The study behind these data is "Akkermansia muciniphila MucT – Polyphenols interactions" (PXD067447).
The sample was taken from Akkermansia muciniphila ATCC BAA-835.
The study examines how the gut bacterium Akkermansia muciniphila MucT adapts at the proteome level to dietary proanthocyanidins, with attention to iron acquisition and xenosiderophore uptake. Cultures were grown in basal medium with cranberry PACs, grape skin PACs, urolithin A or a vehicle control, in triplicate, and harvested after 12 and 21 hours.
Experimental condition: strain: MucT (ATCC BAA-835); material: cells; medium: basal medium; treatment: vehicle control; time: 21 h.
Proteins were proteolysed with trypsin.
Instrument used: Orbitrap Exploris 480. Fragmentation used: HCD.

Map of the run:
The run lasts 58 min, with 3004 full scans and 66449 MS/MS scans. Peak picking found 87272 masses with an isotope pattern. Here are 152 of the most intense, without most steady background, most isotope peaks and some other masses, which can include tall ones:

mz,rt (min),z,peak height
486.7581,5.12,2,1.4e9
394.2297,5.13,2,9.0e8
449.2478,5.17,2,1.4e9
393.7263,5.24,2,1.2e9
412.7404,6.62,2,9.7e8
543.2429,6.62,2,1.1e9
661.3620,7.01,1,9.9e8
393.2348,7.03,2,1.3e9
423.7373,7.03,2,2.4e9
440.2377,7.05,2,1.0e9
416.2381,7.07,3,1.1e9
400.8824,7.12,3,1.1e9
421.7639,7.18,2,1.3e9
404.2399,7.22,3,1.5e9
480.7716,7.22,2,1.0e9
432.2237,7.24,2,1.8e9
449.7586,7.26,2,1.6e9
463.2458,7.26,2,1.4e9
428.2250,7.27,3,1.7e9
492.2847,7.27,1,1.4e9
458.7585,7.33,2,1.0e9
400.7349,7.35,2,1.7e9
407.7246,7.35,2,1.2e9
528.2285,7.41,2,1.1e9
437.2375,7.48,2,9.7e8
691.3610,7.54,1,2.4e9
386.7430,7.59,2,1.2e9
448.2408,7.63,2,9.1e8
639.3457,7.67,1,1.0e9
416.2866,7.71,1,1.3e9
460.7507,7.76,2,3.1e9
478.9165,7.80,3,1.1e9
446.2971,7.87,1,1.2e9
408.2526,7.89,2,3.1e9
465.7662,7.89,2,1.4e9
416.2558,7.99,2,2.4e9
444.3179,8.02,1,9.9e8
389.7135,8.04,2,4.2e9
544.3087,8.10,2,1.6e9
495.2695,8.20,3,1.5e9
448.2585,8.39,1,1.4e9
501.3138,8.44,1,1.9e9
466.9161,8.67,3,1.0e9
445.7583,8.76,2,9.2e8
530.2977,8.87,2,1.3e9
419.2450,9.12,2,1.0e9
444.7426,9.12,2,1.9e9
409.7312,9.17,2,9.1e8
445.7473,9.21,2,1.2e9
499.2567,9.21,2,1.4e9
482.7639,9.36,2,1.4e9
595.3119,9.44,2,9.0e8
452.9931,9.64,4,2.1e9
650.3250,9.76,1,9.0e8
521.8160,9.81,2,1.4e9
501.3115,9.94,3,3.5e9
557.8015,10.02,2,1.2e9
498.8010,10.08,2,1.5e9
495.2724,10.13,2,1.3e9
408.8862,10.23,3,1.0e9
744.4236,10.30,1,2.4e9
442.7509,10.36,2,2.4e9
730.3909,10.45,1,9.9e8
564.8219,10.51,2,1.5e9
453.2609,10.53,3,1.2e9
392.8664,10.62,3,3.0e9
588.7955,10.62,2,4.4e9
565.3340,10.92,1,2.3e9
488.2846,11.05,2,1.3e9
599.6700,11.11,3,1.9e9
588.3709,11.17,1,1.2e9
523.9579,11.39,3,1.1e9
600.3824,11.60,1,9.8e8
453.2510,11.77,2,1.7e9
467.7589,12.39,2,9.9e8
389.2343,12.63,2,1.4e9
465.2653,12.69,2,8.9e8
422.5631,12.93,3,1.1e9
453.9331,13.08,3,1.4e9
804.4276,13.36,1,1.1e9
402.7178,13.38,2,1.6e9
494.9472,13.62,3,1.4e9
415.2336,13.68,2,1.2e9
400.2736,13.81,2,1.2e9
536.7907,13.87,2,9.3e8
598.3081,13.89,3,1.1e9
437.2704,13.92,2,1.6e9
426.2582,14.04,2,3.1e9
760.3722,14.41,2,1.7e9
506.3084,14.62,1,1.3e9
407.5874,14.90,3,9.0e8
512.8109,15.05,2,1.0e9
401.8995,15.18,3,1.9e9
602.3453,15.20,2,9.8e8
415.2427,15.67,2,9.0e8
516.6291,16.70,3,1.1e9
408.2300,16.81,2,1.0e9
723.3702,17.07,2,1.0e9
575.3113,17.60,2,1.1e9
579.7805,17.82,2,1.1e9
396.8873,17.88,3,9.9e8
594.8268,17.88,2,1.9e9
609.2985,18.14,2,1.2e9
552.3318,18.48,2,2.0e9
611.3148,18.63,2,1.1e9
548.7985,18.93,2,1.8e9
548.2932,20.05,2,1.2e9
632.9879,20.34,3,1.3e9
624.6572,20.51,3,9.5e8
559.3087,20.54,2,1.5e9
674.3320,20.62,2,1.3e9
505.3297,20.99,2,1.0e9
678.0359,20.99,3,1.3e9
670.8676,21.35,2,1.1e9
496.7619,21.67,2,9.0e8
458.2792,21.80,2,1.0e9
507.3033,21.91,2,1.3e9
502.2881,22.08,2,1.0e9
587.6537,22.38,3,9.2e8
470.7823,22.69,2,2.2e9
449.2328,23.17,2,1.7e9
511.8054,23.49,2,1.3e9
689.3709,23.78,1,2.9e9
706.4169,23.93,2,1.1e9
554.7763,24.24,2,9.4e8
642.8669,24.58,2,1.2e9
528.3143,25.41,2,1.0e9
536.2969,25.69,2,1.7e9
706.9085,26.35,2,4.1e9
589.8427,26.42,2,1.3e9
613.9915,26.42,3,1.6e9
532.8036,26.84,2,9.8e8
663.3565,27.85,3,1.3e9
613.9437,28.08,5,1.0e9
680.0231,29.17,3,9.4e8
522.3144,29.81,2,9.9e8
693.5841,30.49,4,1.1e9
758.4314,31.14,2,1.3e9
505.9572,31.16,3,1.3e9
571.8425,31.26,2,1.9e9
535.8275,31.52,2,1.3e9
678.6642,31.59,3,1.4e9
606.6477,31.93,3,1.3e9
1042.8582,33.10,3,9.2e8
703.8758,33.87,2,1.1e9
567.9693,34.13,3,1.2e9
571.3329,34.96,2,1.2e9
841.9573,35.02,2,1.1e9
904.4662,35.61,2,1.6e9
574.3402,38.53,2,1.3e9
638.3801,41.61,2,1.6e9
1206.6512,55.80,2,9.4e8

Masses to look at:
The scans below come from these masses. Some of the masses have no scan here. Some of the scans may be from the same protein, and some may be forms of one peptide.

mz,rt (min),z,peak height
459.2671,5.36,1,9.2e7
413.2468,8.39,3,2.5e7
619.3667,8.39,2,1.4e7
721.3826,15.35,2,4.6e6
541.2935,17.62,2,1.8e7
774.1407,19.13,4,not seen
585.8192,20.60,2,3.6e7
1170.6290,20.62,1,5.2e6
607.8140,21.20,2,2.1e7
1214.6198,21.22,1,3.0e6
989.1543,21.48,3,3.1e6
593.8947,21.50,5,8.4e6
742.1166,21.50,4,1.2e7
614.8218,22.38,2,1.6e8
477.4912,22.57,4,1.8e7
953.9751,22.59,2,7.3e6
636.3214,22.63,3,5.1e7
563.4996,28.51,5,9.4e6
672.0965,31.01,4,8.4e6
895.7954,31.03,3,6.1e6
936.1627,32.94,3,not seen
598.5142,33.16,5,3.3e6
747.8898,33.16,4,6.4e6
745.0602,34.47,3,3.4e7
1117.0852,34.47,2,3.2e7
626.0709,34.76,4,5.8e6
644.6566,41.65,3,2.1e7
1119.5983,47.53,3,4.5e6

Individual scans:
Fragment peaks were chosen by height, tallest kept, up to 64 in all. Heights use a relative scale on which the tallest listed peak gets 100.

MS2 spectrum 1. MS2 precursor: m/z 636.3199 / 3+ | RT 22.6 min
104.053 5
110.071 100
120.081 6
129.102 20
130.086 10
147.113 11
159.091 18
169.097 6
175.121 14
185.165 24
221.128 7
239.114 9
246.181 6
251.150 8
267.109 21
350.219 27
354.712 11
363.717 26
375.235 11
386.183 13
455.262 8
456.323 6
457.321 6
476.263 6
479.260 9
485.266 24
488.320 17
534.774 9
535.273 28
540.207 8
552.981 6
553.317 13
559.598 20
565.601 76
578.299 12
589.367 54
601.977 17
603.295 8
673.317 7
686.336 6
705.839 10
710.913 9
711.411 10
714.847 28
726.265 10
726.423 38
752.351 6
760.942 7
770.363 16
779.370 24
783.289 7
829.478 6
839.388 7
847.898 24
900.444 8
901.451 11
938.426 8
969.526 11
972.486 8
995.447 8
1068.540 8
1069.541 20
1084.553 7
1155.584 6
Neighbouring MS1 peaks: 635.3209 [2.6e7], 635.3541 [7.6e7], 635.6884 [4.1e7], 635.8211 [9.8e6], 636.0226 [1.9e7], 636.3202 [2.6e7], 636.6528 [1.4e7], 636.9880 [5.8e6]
Best candidate: VIHEGTDADGWHTLTVR (99%)
Peak identities: 110.071 [immonium H] | 159.091 [immonium W] | 175.121 [y1] | 185.165 [a2] | 239.114 [int(HT)] | 251.150 [int(IH)] | 267.109 [int(HE)] | 350.219 [b3] | 354.712 [y6-H2O++] | 363.717 [y6++] | 375.235 [y3] | 476.263 [y8-H2O++] | 479.260 [b4] | 485.266 [y8++] | 488.320 [y4] | 565.601 [y15+++] | 578.299 [y10++] | 589.367 [y5] | 603.295 [y16+++] | 686.336 [y12++] | 705.839 [y13-H2O++] | 714.847 [y13++] | 726.423 [y6] | 752.351 [b7] | 770.363 [y14-H2O++] | 779.370 [y14++] | 839.388 [y15-NH3++] | 847.898 [y15++] | 938.426 [b9] | 969.526 [y8] | 995.447 [b10] | 1084.553 [y9] | 1155.584 [y10]

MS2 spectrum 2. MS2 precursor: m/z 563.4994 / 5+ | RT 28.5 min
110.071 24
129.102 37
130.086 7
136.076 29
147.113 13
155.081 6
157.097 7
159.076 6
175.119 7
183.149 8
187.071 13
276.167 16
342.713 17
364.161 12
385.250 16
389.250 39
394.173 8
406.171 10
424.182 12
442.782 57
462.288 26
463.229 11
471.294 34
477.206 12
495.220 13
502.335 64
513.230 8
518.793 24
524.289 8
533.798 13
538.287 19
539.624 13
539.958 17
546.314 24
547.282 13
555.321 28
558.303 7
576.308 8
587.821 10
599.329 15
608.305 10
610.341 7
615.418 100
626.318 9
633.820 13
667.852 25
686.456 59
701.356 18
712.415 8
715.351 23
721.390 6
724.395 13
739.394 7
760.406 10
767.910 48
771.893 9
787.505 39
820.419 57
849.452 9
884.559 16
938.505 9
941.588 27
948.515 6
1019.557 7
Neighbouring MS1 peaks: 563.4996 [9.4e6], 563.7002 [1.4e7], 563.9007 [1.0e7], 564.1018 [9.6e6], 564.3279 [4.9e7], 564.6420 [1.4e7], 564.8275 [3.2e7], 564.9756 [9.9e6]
Best candidate: KHLGYLPEHVPLYDDQRVTEYLK (99%)
Peak identities: 110.071 [immonium H] | 129.102 [y1-H2O] | 130.086 [y1-NH3] | 136.076 [immonium Y] | 147.113 [y1] | 364.161 [int(PEH)] | 463.229 [int(PEHV)] | 518.793 [y8++] | 538.287 [b9++] | 547.282 [y13+++] | 576.308 [y9++] | 587.821 [b10++] | 599.329 [b5] | 633.820 [y10++] | 701.356 [y17+++] | 712.415 [b6] | 715.351 [y11++] | 771.893 [y12++] | 820.419 [y13++] | 938.505 [b8] | 1019.557 [y8-NH3]
Looks chimeric with: ADGPTALILTR, 2+, precursor 564.33. Ions: 175.119 [y1] | 187.071 [b2] | 276.167 [y2] | 389.250 [y3] | 502.335 [y4] | 513.230 [b6] | 615.418 [y5] | 626.318 [b7] | 686.456 [y6] | 739.394 [b8] | 787.505 [y7] | 884.559 [y8]

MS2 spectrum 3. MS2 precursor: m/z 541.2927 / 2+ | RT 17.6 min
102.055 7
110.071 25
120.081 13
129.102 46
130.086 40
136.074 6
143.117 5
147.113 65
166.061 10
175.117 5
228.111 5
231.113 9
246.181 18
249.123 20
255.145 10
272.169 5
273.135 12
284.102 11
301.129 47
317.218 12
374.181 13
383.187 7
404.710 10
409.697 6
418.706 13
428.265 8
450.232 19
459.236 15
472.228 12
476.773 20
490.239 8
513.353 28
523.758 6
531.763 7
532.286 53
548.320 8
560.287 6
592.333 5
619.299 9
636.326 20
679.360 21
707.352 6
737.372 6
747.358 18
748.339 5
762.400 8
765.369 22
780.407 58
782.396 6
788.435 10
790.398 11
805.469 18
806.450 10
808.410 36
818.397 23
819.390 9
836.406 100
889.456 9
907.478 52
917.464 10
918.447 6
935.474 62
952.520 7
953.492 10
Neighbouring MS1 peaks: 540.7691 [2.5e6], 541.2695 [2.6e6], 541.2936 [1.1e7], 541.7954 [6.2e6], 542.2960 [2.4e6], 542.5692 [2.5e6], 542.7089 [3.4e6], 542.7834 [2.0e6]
Best candidate: EFGRFQAVK (99%)
Peak identities: 102.055 [a1] | 120.081 [immonium F] | 129.102 [y1-H2O] | 130.086 [y1-NH3] | 147.113 [y1] | 246.181 [y2] | 249.123 [a2] | 317.218 [y3] | 374.181 [b6-H2O++] | 383.187 [b6++] | 409.697 [b7-H2O++] | 418.706 [b7++] | 459.236 [b8-H2O++] | 472.228 [b4-H2O] | 476.773 [y8++] | 490.239 [b4] | 532.286 [prec-H2O++] | 619.299 [b5-H2O] | 737.372 [a6] | 747.358 [b6-H2O] | 748.339 [b6-NH3] | 765.369 [b6] | 788.435 [y7-NH3] | 805.469 [y7] | 808.410 [a7] | 818.397 [b7-H2O] | 836.406 [b7] | 907.478 [a8] | 917.464 [b8-H2O] | 918.447 [b8-NH3] | 935.474 [b8]

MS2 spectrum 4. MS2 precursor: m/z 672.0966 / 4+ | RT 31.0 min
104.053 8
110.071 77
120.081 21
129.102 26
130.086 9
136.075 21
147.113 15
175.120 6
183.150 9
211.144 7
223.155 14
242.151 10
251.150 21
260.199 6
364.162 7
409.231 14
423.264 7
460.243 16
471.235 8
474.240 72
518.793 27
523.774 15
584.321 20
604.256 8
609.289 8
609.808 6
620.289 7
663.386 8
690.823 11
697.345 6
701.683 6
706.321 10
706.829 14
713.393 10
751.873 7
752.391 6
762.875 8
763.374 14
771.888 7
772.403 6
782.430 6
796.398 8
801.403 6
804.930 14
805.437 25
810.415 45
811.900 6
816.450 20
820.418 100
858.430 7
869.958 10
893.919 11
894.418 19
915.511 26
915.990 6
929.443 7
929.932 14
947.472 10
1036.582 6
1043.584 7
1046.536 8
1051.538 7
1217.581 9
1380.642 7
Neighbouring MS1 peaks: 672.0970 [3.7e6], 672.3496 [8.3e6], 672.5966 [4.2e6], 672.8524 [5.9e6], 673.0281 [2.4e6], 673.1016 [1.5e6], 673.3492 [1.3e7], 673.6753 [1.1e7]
Compared with scan 2, the neutral mass is about 128.10 Da lighter. The peaks in common include that scan's y1, y8++, y12++ and y13++. Shifted by that mass, divided by the ion's charge: scan 2's b5 to 471.235 (b4 here), b6 to 584.321 (b5 here), b8 to 810.415 (b7 here), b9++ to 474.240 (b8++ here), b10++ to 523.774 (b9++ here).
Best candidate: HLGYLPEHVPLYDDQRVTEYLK (99%)
Peak identities: 110.071 [immonium H] | 129.102 [y1-H2O] | 130.086 [y1-NH3] | 136.075 [immonium Y] | 147.113 [y1] | 183.150 [int(LP-CO)] | 211.144 [int(LP)] | 223.155 [a2] | 251.150 [b2] | 260.199 [y2] | 364.162 [int(PEH)] | 423.264 [y3] | 471.235 [b4] | 474.240 [b8++] | 518.793 [y8++] | 523.774 [b9++] | 584.321 [b5] | 706.829 [y11-NH3++] | 762.875 [y12-H2O++] | 763.374 [y12-NH3++] | 771.888 [y12++] | 810.415 [b7] | 811.900 [y13-NH3++] | 820.418 [y13++] | 869.958 [y14++] | 947.472 [b8] | 1036.582 [y8] | 1046.536 [b9] | 1051.538 [y17++]

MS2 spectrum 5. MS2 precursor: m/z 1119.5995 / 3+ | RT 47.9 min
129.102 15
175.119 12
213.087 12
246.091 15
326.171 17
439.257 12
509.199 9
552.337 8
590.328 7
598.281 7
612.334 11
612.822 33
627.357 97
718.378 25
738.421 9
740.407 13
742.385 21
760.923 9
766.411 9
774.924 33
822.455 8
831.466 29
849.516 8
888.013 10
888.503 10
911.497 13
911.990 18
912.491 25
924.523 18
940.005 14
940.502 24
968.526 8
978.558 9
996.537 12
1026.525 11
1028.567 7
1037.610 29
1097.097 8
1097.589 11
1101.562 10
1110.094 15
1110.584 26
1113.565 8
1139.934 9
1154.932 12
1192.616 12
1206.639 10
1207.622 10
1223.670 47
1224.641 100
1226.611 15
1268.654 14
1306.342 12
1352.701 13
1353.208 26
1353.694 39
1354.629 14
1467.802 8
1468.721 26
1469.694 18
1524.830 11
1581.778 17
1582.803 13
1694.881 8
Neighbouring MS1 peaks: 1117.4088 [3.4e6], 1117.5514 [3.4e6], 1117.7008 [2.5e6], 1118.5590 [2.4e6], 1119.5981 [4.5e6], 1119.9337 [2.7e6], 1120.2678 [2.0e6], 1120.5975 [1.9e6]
Best candidate: QRVGLADALLGEPDLLILDEPTNGLDPNQIR isolated at M+1 (99%)
Peak identities: 175.119 [y1] | 213.087 [int(PD)] | 326.171 [int(PDL)] | 439.257 [int(PDLL)] | 552.337 [int(PDLLI)] | 598.281 [int(PTNGLD)] | 612.334 [b12++] | 612.822 [y11++] | 627.357 [y5] | 718.378 [b14++] | 740.407 [b7] | 742.385 [y6] | 766.411 [b15-NH3++] | 774.924 [b15++] | 822.455 [b16-H2O++] | 831.466 [b16++] | 888.013 [b17++] | 912.491 [y8] | 924.523 [b9] | 1026.525 [y9] | 1037.610 [b10] | 1206.639 [b12-NH3] | 1207.622 [y11-NH3] | 1223.670 [b12] | 1224.641 [y11] | 1353.694 [y12] | 1468.721 [y13] | 1581.778 [y14] | 1582.803 [b30-NH3++] | 1694.881 [y15]

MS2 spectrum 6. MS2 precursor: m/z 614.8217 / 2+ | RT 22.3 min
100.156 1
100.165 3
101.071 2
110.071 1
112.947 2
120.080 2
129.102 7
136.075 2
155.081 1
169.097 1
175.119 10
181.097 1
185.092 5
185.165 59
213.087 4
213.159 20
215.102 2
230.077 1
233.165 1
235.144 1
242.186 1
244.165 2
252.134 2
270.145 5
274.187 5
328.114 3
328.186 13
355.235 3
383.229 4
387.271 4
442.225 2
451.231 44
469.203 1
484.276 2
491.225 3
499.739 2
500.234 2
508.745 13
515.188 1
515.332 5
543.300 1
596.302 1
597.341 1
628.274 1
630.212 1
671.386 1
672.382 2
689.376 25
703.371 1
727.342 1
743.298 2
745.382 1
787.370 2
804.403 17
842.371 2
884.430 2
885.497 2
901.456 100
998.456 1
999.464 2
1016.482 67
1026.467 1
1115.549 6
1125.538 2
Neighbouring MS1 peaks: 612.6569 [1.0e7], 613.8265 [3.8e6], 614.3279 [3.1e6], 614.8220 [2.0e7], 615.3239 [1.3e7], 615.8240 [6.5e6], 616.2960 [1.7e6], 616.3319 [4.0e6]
Best candidate: no confident match

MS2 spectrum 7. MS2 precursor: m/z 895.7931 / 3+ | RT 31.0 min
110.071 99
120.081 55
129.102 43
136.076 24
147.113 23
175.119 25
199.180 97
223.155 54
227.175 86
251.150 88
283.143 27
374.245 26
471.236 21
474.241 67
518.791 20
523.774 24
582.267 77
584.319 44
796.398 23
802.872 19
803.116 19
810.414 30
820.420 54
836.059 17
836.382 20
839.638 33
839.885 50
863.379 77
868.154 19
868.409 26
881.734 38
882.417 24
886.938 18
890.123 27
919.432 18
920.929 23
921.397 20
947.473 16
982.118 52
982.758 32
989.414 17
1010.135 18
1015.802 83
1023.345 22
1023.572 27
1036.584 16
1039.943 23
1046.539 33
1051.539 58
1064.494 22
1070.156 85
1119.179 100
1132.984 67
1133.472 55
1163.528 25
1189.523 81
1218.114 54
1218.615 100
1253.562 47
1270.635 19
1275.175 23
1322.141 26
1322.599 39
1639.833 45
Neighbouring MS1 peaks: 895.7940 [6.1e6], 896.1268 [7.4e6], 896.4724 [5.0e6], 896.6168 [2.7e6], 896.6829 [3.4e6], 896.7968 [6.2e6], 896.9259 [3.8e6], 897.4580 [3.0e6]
The same neutral mass as scan 4, at another charge and at about the same time. The peaks in common include that scan's b8++, b9, b9++, y1, y8, y8++, y13++ and y17++.
Best candidate: HLGYLPEHVPLYDDQRVTEYLK (90%)
Peak identities: 110.071 [immonium H] | 129.102 [y1-H2O] | 136.076 [immonium Y] | 147.113 [y1] | 223.155 [a2] | 251.150 [b2] | 471.236 [b4] | 474.241 [b8++] | 518.791 [y8++] | 523.774 [b9++] | 584.319 [b5] | 810.414 [b7] | 820.420 [y13++] | 890.123 [prec-NH3+++] | 947.473 [b8] | 1036.584 [y8] | 1046.539 [b9] | 1051.539 [y17++] | 1218.114 [y20++] | 1218.615 [y20++ isotope] | 1639.833 [y13]

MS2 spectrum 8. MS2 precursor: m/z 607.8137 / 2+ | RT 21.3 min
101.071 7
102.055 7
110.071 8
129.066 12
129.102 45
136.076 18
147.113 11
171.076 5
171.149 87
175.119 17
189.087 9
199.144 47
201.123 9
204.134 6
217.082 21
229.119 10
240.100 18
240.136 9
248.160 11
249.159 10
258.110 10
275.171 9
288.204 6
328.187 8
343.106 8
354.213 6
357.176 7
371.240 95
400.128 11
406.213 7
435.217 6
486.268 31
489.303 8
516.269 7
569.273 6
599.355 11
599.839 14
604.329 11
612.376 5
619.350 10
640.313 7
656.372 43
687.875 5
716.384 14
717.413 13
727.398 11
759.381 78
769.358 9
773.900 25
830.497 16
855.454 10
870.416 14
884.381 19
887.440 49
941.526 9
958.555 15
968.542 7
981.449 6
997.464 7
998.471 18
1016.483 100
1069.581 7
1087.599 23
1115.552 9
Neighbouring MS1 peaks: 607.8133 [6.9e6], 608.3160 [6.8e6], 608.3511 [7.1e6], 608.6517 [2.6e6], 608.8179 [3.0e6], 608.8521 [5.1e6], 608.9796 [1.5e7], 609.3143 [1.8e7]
Best candidate: VVEQCGLDPVR (99%)
Peak identities: 101.071 [immonium Q] | 102.055 [immonium E] | 171.149 [a2] | 175.119 [y1] | 199.144 [b2] | 201.123 [int(VE-CO)] | 229.119 [int(VE)] | 240.100 [int(EQ-H2O)] | 258.110 [int(EQ)] | 328.187 [b3] | 354.213 [y3-NH3] | 357.176 [int(VEQ)] | 371.240 [y3] | 435.217 [y8-H2O++] | 486.268 [y4] | 599.355 [y5] | 656.372 [y6] | 759.381 [y7] | 870.416 [y8-NH3] | 887.440 [y8] | 998.471 [y9-H2O] | 1016.483 [y9] | 1115.552 [y10]
Looks chimeric with: KEQLIDQLTK, 2+, precursor 608.35. Ions: 147.113 [y1] | 248.160 [y2] | 489.303 [y4] | 604.329 [y5] | 717.413 [y6] | 727.398 [b6] | 830.497 [y7] | 855.454 [b7] | 958.555 [y8] | 968.542 [b8] | 1087.599 [y9]

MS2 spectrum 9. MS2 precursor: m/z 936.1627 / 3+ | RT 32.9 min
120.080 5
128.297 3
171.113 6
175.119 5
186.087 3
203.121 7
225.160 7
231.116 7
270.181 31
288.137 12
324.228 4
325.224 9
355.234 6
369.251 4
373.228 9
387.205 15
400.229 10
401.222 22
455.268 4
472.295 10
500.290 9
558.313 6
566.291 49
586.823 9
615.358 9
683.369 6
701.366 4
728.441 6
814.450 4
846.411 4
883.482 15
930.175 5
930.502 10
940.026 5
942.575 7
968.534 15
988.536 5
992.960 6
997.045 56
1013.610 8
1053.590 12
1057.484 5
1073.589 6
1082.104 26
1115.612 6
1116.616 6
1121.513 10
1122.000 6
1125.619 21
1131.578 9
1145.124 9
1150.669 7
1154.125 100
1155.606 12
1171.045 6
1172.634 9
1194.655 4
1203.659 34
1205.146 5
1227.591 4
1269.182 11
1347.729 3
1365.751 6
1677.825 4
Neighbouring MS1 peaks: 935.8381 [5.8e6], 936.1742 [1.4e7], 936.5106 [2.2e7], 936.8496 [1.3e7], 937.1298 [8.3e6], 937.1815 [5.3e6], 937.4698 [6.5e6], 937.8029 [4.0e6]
Best candidate: NASFQ[Deamidated]IEKGEIVGFLGPNGAGKTTTLR (35%); or NASFQIEKGEIVGFLGPNGAGKTTTLR isolated at M+1 (15%); or N[Deamidated]ASFQIEKGEIVGFLGPNGAGKTTTLR (10%)
A deamidated peptide is hard to tell from a heavier isotope of the unmodified one.
Peak identities (first sequence): 120.080 [immonium F] | 175.119 [y1] | 186.087 [b2] | 558.313 [y11++] | 586.823 [y12++] | 1115.612 [y11] | 1116.616 [y11 isotope] | 1155.606 [y12-NH3] | 1172.634 [y12]

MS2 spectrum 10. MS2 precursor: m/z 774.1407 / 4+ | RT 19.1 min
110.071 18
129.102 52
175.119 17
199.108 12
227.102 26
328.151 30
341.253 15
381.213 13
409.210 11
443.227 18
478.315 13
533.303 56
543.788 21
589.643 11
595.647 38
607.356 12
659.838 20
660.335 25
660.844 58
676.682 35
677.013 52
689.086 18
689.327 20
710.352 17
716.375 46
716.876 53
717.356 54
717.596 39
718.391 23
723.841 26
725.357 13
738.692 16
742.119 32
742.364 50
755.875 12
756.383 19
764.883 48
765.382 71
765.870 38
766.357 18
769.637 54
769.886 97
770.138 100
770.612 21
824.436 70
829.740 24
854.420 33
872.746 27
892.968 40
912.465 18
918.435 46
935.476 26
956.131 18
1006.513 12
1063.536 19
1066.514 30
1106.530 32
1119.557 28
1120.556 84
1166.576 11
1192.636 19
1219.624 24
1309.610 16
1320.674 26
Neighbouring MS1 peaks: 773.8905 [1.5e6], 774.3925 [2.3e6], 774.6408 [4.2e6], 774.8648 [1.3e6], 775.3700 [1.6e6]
Best candidate: KVIHEGTDADGWHTLTVRAEAGTDTREK (90%)
Peak identities: 110.071 [immonium H] | 129.102 [y1-H2O] | 341.253 [b3] | 478.315 [b4] | 533.303 [y4] | 595.647 [y16+++] | 607.356 [b5] | 676.682 [y18+++] | 677.013 [y18+++ isotope] | 723.841 [b13++] | 738.692 [y20+++] | 742.119 [y27++++] | 742.364 [y27++++ isotope] | 769.637 [prec-H2O++++] | 769.886 [prec-NH3++++] | 770.138 [prec-NH3++++ isotope] | 824.436 [y15++] | 829.740 [y23+++] | 854.420 [b24+++] | 872.746 [y24+++] | 892.968 [y16++] | 918.435 [y25+++] | 956.131 [y26+++] | 1066.514 [b10] | 1309.610 [b12]

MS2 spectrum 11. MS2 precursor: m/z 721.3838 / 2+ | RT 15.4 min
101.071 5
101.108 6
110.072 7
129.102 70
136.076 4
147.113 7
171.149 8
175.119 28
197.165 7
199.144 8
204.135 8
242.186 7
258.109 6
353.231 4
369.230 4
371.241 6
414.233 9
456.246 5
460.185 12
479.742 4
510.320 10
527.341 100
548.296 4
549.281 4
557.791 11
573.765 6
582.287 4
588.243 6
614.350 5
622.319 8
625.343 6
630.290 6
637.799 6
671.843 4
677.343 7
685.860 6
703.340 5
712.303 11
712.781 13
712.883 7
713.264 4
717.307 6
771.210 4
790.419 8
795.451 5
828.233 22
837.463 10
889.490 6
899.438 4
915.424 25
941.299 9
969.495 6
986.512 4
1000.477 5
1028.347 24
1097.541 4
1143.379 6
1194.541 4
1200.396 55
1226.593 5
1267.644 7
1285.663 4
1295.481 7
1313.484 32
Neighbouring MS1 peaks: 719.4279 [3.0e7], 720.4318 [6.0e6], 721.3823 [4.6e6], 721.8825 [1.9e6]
Relative to scan 8, this peptide measures about 227.14 Da heavier. The peaks in common include that scan's b2 and y1. Shifted by that mass: that scan's y7 to 986.512 (y8 here).
Best candidate: VVEQC[Propionamide]GLDPVRR (90%)
Peak identities: 101.071 [immonium Q] | 171.149 [a2] | 175.119 [y1] | 199.144 [b2] | 353.231 [int(PVR)] | 456.246 [b4] | 460.185 [int(C[Propionamide]GLD)] | 510.320 [y4-NH3] | 527.341 [y4] | 549.281 [y9-NH3++] | 557.791 [y9++] | 622.319 [y10++] | 625.343 [y5-NH3] | 630.290 [b5] | 671.843 [y11++] | 795.451 [y7-NH3] | 915.424 [b8] | 969.495 [y8-NH3] | 986.512 [y8] | 1097.541 [y9-NH3] | 1226.593 [y10-NH3] | 1267.644 [b11]

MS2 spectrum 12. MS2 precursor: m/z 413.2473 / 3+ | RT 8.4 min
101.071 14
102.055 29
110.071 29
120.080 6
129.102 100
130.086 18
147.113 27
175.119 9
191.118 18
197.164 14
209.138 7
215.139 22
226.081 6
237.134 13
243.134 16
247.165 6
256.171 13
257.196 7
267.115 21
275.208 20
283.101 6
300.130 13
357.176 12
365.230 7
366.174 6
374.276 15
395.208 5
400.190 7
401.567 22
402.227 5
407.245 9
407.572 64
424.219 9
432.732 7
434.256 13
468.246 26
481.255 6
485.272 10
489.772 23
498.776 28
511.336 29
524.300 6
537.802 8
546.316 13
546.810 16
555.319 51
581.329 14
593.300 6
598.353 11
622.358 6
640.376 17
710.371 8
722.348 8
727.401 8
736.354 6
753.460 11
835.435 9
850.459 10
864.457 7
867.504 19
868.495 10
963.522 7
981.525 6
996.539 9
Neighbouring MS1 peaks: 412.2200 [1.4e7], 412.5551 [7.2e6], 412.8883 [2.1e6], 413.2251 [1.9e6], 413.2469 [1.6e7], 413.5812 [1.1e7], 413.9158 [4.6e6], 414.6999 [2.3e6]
Best candidate: KLENLEHVKK (99%)
Peak identities: 102.055 [immonium E] | 110.071 [immonium H] | 129.102 [y1-H2O] | 130.086 [y1-NH3] | 147.113 [y1] | 209.138 [int(HV-CO)] | 215.139 [int(LE-CO)] | 237.134 [int(HV)] | 243.134 [int(LE)] | 256.171 [y4++] | 257.196 [y2-H2O] | 275.208 [y2] | 357.176 [int(LEN)] | 365.230 [int(HVK)] | 374.276 [y3] | 407.245 [prec-H2O+++] | 407.572 [prec-NH3+++] | 424.219 [b7-NH3++] | 432.732 [b7++] | 434.256 [y7++] | 468.246 [b4-NH3] | 485.272 [b4] | 489.772 [y8-H2O++] | 498.776 [y8++] | 511.336 [y4] | 537.802 [b9-NH3++] | 546.316 [b9++] | 546.810 [y9-NH3++] | 555.319 [y9++] | 581.329 [b5-NH3] | 598.353 [b5] | 640.376 [y5] | 710.371 [b6-NH3] | 727.401 [b6] | 753.460 [y6] | 864.457 [b7] | 867.504 [y7] | 963.522 [b8] | 996.539 [y8]

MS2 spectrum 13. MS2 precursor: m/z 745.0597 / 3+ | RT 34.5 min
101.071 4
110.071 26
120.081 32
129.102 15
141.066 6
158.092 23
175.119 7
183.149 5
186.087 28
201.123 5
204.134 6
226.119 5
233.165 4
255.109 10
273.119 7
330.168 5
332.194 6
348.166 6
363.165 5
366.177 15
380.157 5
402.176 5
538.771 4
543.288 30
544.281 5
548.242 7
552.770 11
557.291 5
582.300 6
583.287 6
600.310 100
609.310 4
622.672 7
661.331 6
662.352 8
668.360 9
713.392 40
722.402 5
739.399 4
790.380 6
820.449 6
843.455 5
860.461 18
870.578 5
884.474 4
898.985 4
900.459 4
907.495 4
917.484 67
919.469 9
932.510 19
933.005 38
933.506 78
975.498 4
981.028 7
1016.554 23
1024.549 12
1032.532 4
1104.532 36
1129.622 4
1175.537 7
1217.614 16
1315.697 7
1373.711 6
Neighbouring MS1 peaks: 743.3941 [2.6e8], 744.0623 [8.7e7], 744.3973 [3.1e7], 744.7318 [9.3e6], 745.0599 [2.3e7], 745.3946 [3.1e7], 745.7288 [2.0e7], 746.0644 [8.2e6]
Best candidate: NASFQIEKGEIVGFLGPNGAGK (99%)
Peak identities: 101.071 [immonium Q] | 120.081 [immonium F] | 129.102 [y1-H2O] | 158.092 [a2] | 186.087 [b2] | 204.134 [y2] | 255.109 [b3-H2O] | 273.119 [b3] | 332.194 [y4] | 363.165 [int(SFQ)] | 402.176 [b4-H2O] | 543.288 [y6] | 548.242 [b5] | 552.770 [b10++] | 583.287 [y7-NH3] | 600.310 [y7] | 609.310 [b11++] | 661.331 [b6] | 713.392 [y8] | 722.402 [y15++] | 790.380 [b7] | 843.455 [y17++] | 860.461 [y9] | 898.985 [y18-NH3++] | 900.459 [b8-H2O] | 907.495 [y18++] | 917.484 [y10] | 975.498 [b9] | 981.028 [y19++] | 1016.554 [y11] | 1024.549 [y20++] | 1104.532 [b10] | 1217.614 [b11] | 1315.697 [y14] | 1373.711 [b13]

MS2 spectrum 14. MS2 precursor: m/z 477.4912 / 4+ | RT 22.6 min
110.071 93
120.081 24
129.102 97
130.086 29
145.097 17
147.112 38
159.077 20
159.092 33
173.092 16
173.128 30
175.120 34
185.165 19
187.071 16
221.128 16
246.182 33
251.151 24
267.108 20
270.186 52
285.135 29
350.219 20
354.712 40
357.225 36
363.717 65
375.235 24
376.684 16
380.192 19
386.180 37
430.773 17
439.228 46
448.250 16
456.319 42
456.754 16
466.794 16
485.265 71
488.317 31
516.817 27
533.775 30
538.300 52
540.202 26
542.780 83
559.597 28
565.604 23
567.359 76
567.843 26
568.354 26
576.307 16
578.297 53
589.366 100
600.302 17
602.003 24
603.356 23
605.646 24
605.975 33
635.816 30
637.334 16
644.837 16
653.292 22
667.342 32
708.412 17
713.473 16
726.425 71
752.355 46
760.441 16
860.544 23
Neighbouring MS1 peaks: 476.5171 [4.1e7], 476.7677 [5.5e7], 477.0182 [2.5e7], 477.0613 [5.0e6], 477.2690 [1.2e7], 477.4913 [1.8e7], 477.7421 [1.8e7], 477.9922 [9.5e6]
The same neutral mass as scan 1, in a different charge state and at about the same time. Shared peaks include that scan's y3, y4, y5, y6, y6++, y8++, y10++ and y15+++.
Best candidate: VIHEGTDADGWHTLTVR (99%)
Peak identities: 110.071 [immonium H] | 159.077 [int(GT)] | 159.092 [immonium W] | 175.120 [y1] | 185.165 [a2] | 187.071 [int(EG)] | 251.151 [int(IH)] | 267.108 [int(HE)] | 350.219 [b3] | 354.712 [y6-H2O++] | 357.225 [y3-H2O] | 363.717 [y6++] | 375.235 [y3] | 376.684 [b7++] | 380.192 [int(IHE)] | 448.250 [y7-NH3++] | 456.754 [y7++] | 485.265 [y8++] | 488.317 [y4] | 533.775 [y9-H2O++] | 542.780 [y9++] | 565.604 [y15+++] | 578.297 [y10++] | 589.366 [y5] | 635.816 [y11++] | 637.334 [b6] | 708.412 [y6-H2O] | 726.425 [y6] | 752.355 [b7]
Looks chimeric with: SLRPLPDKWHGLADKEVTYR, 5+, precursor 477.06. Ions: 439.228 [y3] | 538.300 [y4] | 567.359 [b5] | 667.342 [y5]

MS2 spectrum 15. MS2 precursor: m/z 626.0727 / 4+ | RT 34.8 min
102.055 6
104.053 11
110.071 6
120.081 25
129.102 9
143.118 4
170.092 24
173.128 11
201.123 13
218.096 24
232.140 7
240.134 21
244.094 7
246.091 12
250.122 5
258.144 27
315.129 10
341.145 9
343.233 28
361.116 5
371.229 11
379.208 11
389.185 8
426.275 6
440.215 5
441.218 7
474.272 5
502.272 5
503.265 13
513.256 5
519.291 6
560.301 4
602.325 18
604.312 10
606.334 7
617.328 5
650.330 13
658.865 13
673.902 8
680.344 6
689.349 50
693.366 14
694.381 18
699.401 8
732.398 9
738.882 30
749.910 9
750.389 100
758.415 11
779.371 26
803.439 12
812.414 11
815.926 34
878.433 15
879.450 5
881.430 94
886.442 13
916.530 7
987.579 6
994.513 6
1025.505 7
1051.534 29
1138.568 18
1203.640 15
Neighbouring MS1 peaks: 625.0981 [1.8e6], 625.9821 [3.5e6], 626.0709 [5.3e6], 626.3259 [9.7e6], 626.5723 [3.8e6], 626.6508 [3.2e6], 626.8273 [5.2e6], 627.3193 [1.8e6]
Best candidate: HIYRHTPTLEEVFVEMTRKD (90%)
Peak identities: 102.055 [immonium E] | 104.053 [immonium M] | 110.071 [immonium H] | 120.081 [immonium F] | 513.256 [y8++] | 519.291 [y4] | 560.301 [b9++] | 650.330 [y5] | 680.344 [b11-H2O++] | 689.349 [b11++] | 738.882 [b12++] | 779.371 [y6] | 812.414 [b13++] | 878.433 [y7] | 1025.505 [y8]
Looks chimeric with: LSGLMGSNIFGR, 2+, precursor 626.33. Ions: 201.123 [b2] | 232.140 [y2] | 258.144 [b3] | 371.229 [b4] | 379.208 [y3] | 502.272 [b5] | 606.334 [y5] | 693.366 [y6] | 750.389 [y7] | 881.430 [y8] | 994.513 [y9] | 1051.534 [y10] | 1138.568 [y11]

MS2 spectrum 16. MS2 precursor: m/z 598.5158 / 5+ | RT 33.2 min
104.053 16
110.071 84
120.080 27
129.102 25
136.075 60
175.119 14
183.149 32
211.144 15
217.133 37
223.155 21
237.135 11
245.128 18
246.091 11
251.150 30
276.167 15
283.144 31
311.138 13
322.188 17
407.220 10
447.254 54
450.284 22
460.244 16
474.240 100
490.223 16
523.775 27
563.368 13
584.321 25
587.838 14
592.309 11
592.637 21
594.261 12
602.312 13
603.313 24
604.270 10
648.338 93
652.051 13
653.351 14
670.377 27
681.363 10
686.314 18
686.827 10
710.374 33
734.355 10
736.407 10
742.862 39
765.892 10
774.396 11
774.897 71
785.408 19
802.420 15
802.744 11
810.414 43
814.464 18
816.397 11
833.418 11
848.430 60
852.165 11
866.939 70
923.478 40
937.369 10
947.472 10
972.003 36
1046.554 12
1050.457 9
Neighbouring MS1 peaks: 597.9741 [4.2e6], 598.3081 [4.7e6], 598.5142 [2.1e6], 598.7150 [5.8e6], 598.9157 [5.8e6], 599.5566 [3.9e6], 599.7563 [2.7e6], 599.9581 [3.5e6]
Against scan 7, the neutral mass is about 303.19 Da heavier. Recurring here: that scan's b2, b5, b7, b8, b8++ and b9++. Moved by the same mass, divided by the ion's charge: scan 7's y8++ to 670.377 (y10++ here), y13++ to 972.003 (y15++ here).
Best candidate: HLGYLPEHVPLYDDQRVTEYLKFR (99%)
Peak identities: 110.071 [immonium H] | 120.080 [immonium F] | 136.075 [immonium Y] | 175.119 [y1] | 183.149 [int(LP-CO)] | 211.144 [int(LP)] | 217.133 [y3-NH3++] | 223.155 [a2] | 237.135 [int(HV)] | 251.150 [b2] | 322.188 [y2] | 447.254 [y10+++] | 450.284 [y3] | 474.240 [b8++] | 523.775 [b9++] | 563.368 [y4] | 584.321 [b5] | 648.338 [y15+++] | 670.377 [y10++] | 710.374 [b12++] | 785.408 [y12++] | 802.420 [y19+++] | 810.414 [b7] | 816.397 [b14-H2O++] | 866.939 [y13++] | 923.478 [y14++] | 947.472 [b8] | 972.003 [y15++]

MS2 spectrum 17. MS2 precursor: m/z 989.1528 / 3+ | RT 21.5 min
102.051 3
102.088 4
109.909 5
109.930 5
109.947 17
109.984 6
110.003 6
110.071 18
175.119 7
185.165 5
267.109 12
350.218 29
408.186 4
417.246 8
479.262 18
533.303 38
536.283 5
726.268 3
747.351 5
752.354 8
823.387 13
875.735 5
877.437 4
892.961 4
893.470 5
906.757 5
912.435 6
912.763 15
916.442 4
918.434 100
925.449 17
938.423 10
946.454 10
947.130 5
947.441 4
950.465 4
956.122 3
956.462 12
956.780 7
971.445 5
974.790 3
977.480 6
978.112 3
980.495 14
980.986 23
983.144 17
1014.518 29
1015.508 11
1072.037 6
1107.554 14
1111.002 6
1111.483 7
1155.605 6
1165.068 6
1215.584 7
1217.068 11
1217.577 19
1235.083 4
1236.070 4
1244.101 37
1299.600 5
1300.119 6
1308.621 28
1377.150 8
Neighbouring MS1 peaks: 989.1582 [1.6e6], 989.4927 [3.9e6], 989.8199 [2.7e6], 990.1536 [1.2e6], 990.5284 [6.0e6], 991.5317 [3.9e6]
Against scan 10, this peptide measures about 128.10 Da lighter. Recurring here: that scan's y4, y16++ and y25+++. Shifted by that mass: scan 10's b4 to 350.218 (b3 here), b5 to 479.262 (b4 here), b10 to 938.423 (b9 here).
Best candidate: VIHEGTDADGWHTLTVRAEAGTDTREK (90%)
Peak identities: 110.071 [immonium H] | 185.165 [a2] | 267.109 [int(HE)] | 350.218 [b3] | 479.262 [b4] | 533.303 [y4] | 536.283 [b5] | 752.354 [b7] | 823.387 [b8] | 877.437 [y8] | 892.961 [y16++] | 893.470 [y16++ isotope] | 918.434 [y25+++] | 938.423 [b9] | 977.480 [y17-NH3++] | 980.495 [b18++] | 983.144 [prec-H2O+++] | 1014.518 [y18++] | 1072.037 [y19++] | 1107.554 [y20++] | 1165.068 [y21++] | 1215.584 [y22++] | 1217.068 [b23++] | 1217.577 [b23++ isotope] | 1235.083 [y23-H2O++] | 1244.101 [y23++] | 1299.600 [y24-H2O++] | 1300.119 [y24-NH3++] | 1308.621 [y24++] | 1377.150 [y25++]

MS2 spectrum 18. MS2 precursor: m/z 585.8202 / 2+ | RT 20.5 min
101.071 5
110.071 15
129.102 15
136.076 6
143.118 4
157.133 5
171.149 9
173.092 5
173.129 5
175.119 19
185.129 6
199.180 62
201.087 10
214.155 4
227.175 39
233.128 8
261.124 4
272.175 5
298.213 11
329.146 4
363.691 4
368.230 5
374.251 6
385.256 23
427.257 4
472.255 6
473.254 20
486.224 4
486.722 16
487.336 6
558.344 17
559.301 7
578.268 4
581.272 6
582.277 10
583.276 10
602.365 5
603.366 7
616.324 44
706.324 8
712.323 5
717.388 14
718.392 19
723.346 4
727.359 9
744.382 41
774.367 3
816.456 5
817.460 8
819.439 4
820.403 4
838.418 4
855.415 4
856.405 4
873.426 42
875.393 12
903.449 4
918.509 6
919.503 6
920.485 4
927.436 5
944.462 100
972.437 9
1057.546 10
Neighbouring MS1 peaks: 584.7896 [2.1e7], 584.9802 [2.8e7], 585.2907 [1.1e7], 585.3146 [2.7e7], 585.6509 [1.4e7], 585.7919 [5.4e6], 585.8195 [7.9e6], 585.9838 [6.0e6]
Best candidate: LLAEQGC[Propionamide]PLR (90%)
Peak identities: 101.071 [immonium Q] | 157.133 [int(LA-CO)] | 173.092 [int(AE-CO)] | 175.119 [y1] | 185.129 [int(LA)] | 199.180 [a2] | 201.087 [int(AE)] | 227.175 [b2] | 298.213 [b3] | 329.146 [int(AEQ)] | 368.230 [y3-NH3] | 385.256 [y3] | 427.257 [b4] | 559.301 [y4] | 616.324 [y5] | 727.359 [y6-NH3] | 744.382 [y6] | 855.415 [y7-H2O] | 856.405 [y7-NH3] | 873.426 [y7] | 927.436 [y8-NH3] | 944.462 [y8] | 1057.546 [y9]

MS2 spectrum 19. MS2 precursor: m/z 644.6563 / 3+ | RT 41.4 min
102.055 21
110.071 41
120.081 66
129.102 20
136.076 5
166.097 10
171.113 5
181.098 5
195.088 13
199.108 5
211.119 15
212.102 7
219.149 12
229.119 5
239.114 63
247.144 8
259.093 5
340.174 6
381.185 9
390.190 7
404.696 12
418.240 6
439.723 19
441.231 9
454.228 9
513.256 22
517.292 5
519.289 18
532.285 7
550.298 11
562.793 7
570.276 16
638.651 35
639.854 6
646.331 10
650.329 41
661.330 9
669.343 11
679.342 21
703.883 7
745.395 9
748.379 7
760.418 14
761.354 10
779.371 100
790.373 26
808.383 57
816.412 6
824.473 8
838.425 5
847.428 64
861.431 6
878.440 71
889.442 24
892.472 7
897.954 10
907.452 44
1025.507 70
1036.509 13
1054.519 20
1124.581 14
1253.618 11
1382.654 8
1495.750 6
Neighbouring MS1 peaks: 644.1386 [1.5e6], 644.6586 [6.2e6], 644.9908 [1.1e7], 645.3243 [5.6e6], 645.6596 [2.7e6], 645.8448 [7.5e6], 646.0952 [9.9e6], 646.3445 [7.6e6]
Compared with scan 15, the neutral mass is about 569.31 Da lighter. The peaks in common include scan 15's y4, y5, y6, y7, y8 and y8++. Moved by the same mass, divided by the ion's charge: that scan's b11++ to 404.696 (b7++ here), b12++ to 454.228 (b8++ here).
Best candidate: HTPTLEEVFVEMTRKD (99%)
Peak identities: 102.055 [immonium E] | 110.071 [immonium H] | 120.081 [immonium F] | 171.113 [int(TP-CO)] | 181.098 [int(TP-H2O)] | 199.108 [int(TP)] | 211.119 [a2] | 219.149 [int(VF-CO)] | 229.119 [int(EV)] | 239.114 [b2] | 247.144 [int(VF)] | 259.093 [int(EE)] | 340.174 [b6++] | 381.185 [y6-H2O++] | 390.190 [y6++] | 404.696 [b7++] | 418.240 [y3] | 439.723 [y7++] | 441.231 [int(PTLE)] | 454.228 [b8++] | 513.256 [y8++] | 517.292 [int(MTRK)] | 519.289 [y4] | 532.285 [b5-H2O] | 550.298 [b5] | 562.793 [y9++] | 570.276 [int(PTLEE)] | 638.651 [prec-H2O+++] | 650.329 [y5] | 661.330 [b6-H2O] | 669.343 [int(PTLEEV)] | 679.342 [b6] | 748.379 [y12++] | 761.354 [y6-H2O] | 779.371 [y6] | 790.373 [b7-H2O] | 808.383 [b7] | 838.425 [y14-H2O++] | 847.428 [y14++] | 878.440 [y7] | 889.442 [b8-H2O] | 897.954 [y15++] | 907.452 [b8] | 1025.507 [y8] | 1036.509 [b9-H2O] | 1054.519 [b9] | 1124.581 [y9] | 1253.618 [y10] | 1382.654 [y11] | 1495.750 [y12]

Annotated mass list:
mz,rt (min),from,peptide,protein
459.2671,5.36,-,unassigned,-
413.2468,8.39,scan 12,KLENLEHVKK,ABC transporter related (B2UL61)
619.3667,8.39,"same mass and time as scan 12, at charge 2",KLENLEHVKK,ABC transporter related (B2UL61)
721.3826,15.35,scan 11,VVEQC[Propionamide]GLDPVRR,ABC transporter related (B2UL61)
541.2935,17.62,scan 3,EFGRFQAVK,ABC transporter related (B2UL61)
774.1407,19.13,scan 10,KVIHEGTDADGWHTLTVRAEAGTDTREK,ABC transporter related (B2UL61)
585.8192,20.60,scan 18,LLAEQGC[Propionamide]PLR,ABC transporter related (B2UL61)
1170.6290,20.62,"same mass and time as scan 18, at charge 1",LLAEQGC[Propionamide]PLR,ABC transporter related (B2UL61)
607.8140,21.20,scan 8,VVEQCGLDPVR,ABC transporter related (B2UL61)
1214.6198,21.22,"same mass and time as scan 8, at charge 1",VVEQCGLDPVR,ABC transporter related (B2UL61)
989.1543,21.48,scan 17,VIHEGTDADGWHTLTVRAEAGTDTREK,ABC transporter related (B2UL61)
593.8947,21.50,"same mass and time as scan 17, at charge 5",VIHEGTDADGWHTLTVRAEAGTDTREK,ABC transporter related (B2UL61)
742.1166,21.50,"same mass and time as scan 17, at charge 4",VIHEGTDADGWHTLTVRAEAGTDTREK,ABC transporter related (B2UL61)
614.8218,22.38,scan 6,unassigned,-
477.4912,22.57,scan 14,VIHEGTDADGWHTLTVR,ABC transporter related (B2UL61)
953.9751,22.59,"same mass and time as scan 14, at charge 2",VIHEGTDADGWHTLTVR,ABC transporter related (B2UL61)
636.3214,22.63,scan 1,VIHEGTDADGWHTLTVR,ABC transporter related (B2UL61)
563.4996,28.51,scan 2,KHLGYLPEHVPLYDDQRVTEYLK,ABC transporter related (B2UL61)
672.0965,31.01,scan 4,HLGYLPEHVPLYDDQRVTEYLK,ABC transporter related (B2UL61)
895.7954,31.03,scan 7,HLGYLPEHVPLYDDQRVTEYLK,ABC transporter related (B2UL61)
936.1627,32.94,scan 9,NASFQ[Deamidated]IEKGEIVGFLGPNGAGKTTTLR (only a guess),"ABC transporter related (B2UL61), if the peptide is right"
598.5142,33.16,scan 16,HLGYLPEHVPLYDDQRVTEYLKFR,ABC transporter related (B2UL61)
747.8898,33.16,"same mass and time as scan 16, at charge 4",HLGYLPEHVPLYDDQRVTEYLKFR,ABC transporter related (B2UL61)
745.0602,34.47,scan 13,NASFQIEKGEIVGFLGPNGAGK,ABC transporter related (B2UL61)
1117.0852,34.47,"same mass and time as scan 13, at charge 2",NASFQIEKGEIVGFLGPNGAGK,ABC transporter related (B2UL61)
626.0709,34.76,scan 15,HIYRHTPTLEEVFVEMTRKD,ABC transporter related (B2UL61)
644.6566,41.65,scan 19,HTPTLEEVFVEMTRKD,ABC transporter related (B2UL61)
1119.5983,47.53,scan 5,QRVGLADALLGEPDLLILDEPTNGLDPNQIR isolated at M+1,ABC transporter related (B2UL61)

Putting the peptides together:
- Scans 1, 2, 3, 4, 5, 7, 8, 10, 11, 12, 13, 14, 15, 16, 17, 18 and 19: 15 peptides of ABC transporter related (Amuc_0003, B2UL61). These scans cover residues 10-40, 74-98, 116-127, 139-169, 242-278 and 282-311 of its 311 residues. Scan 9 may belong here too.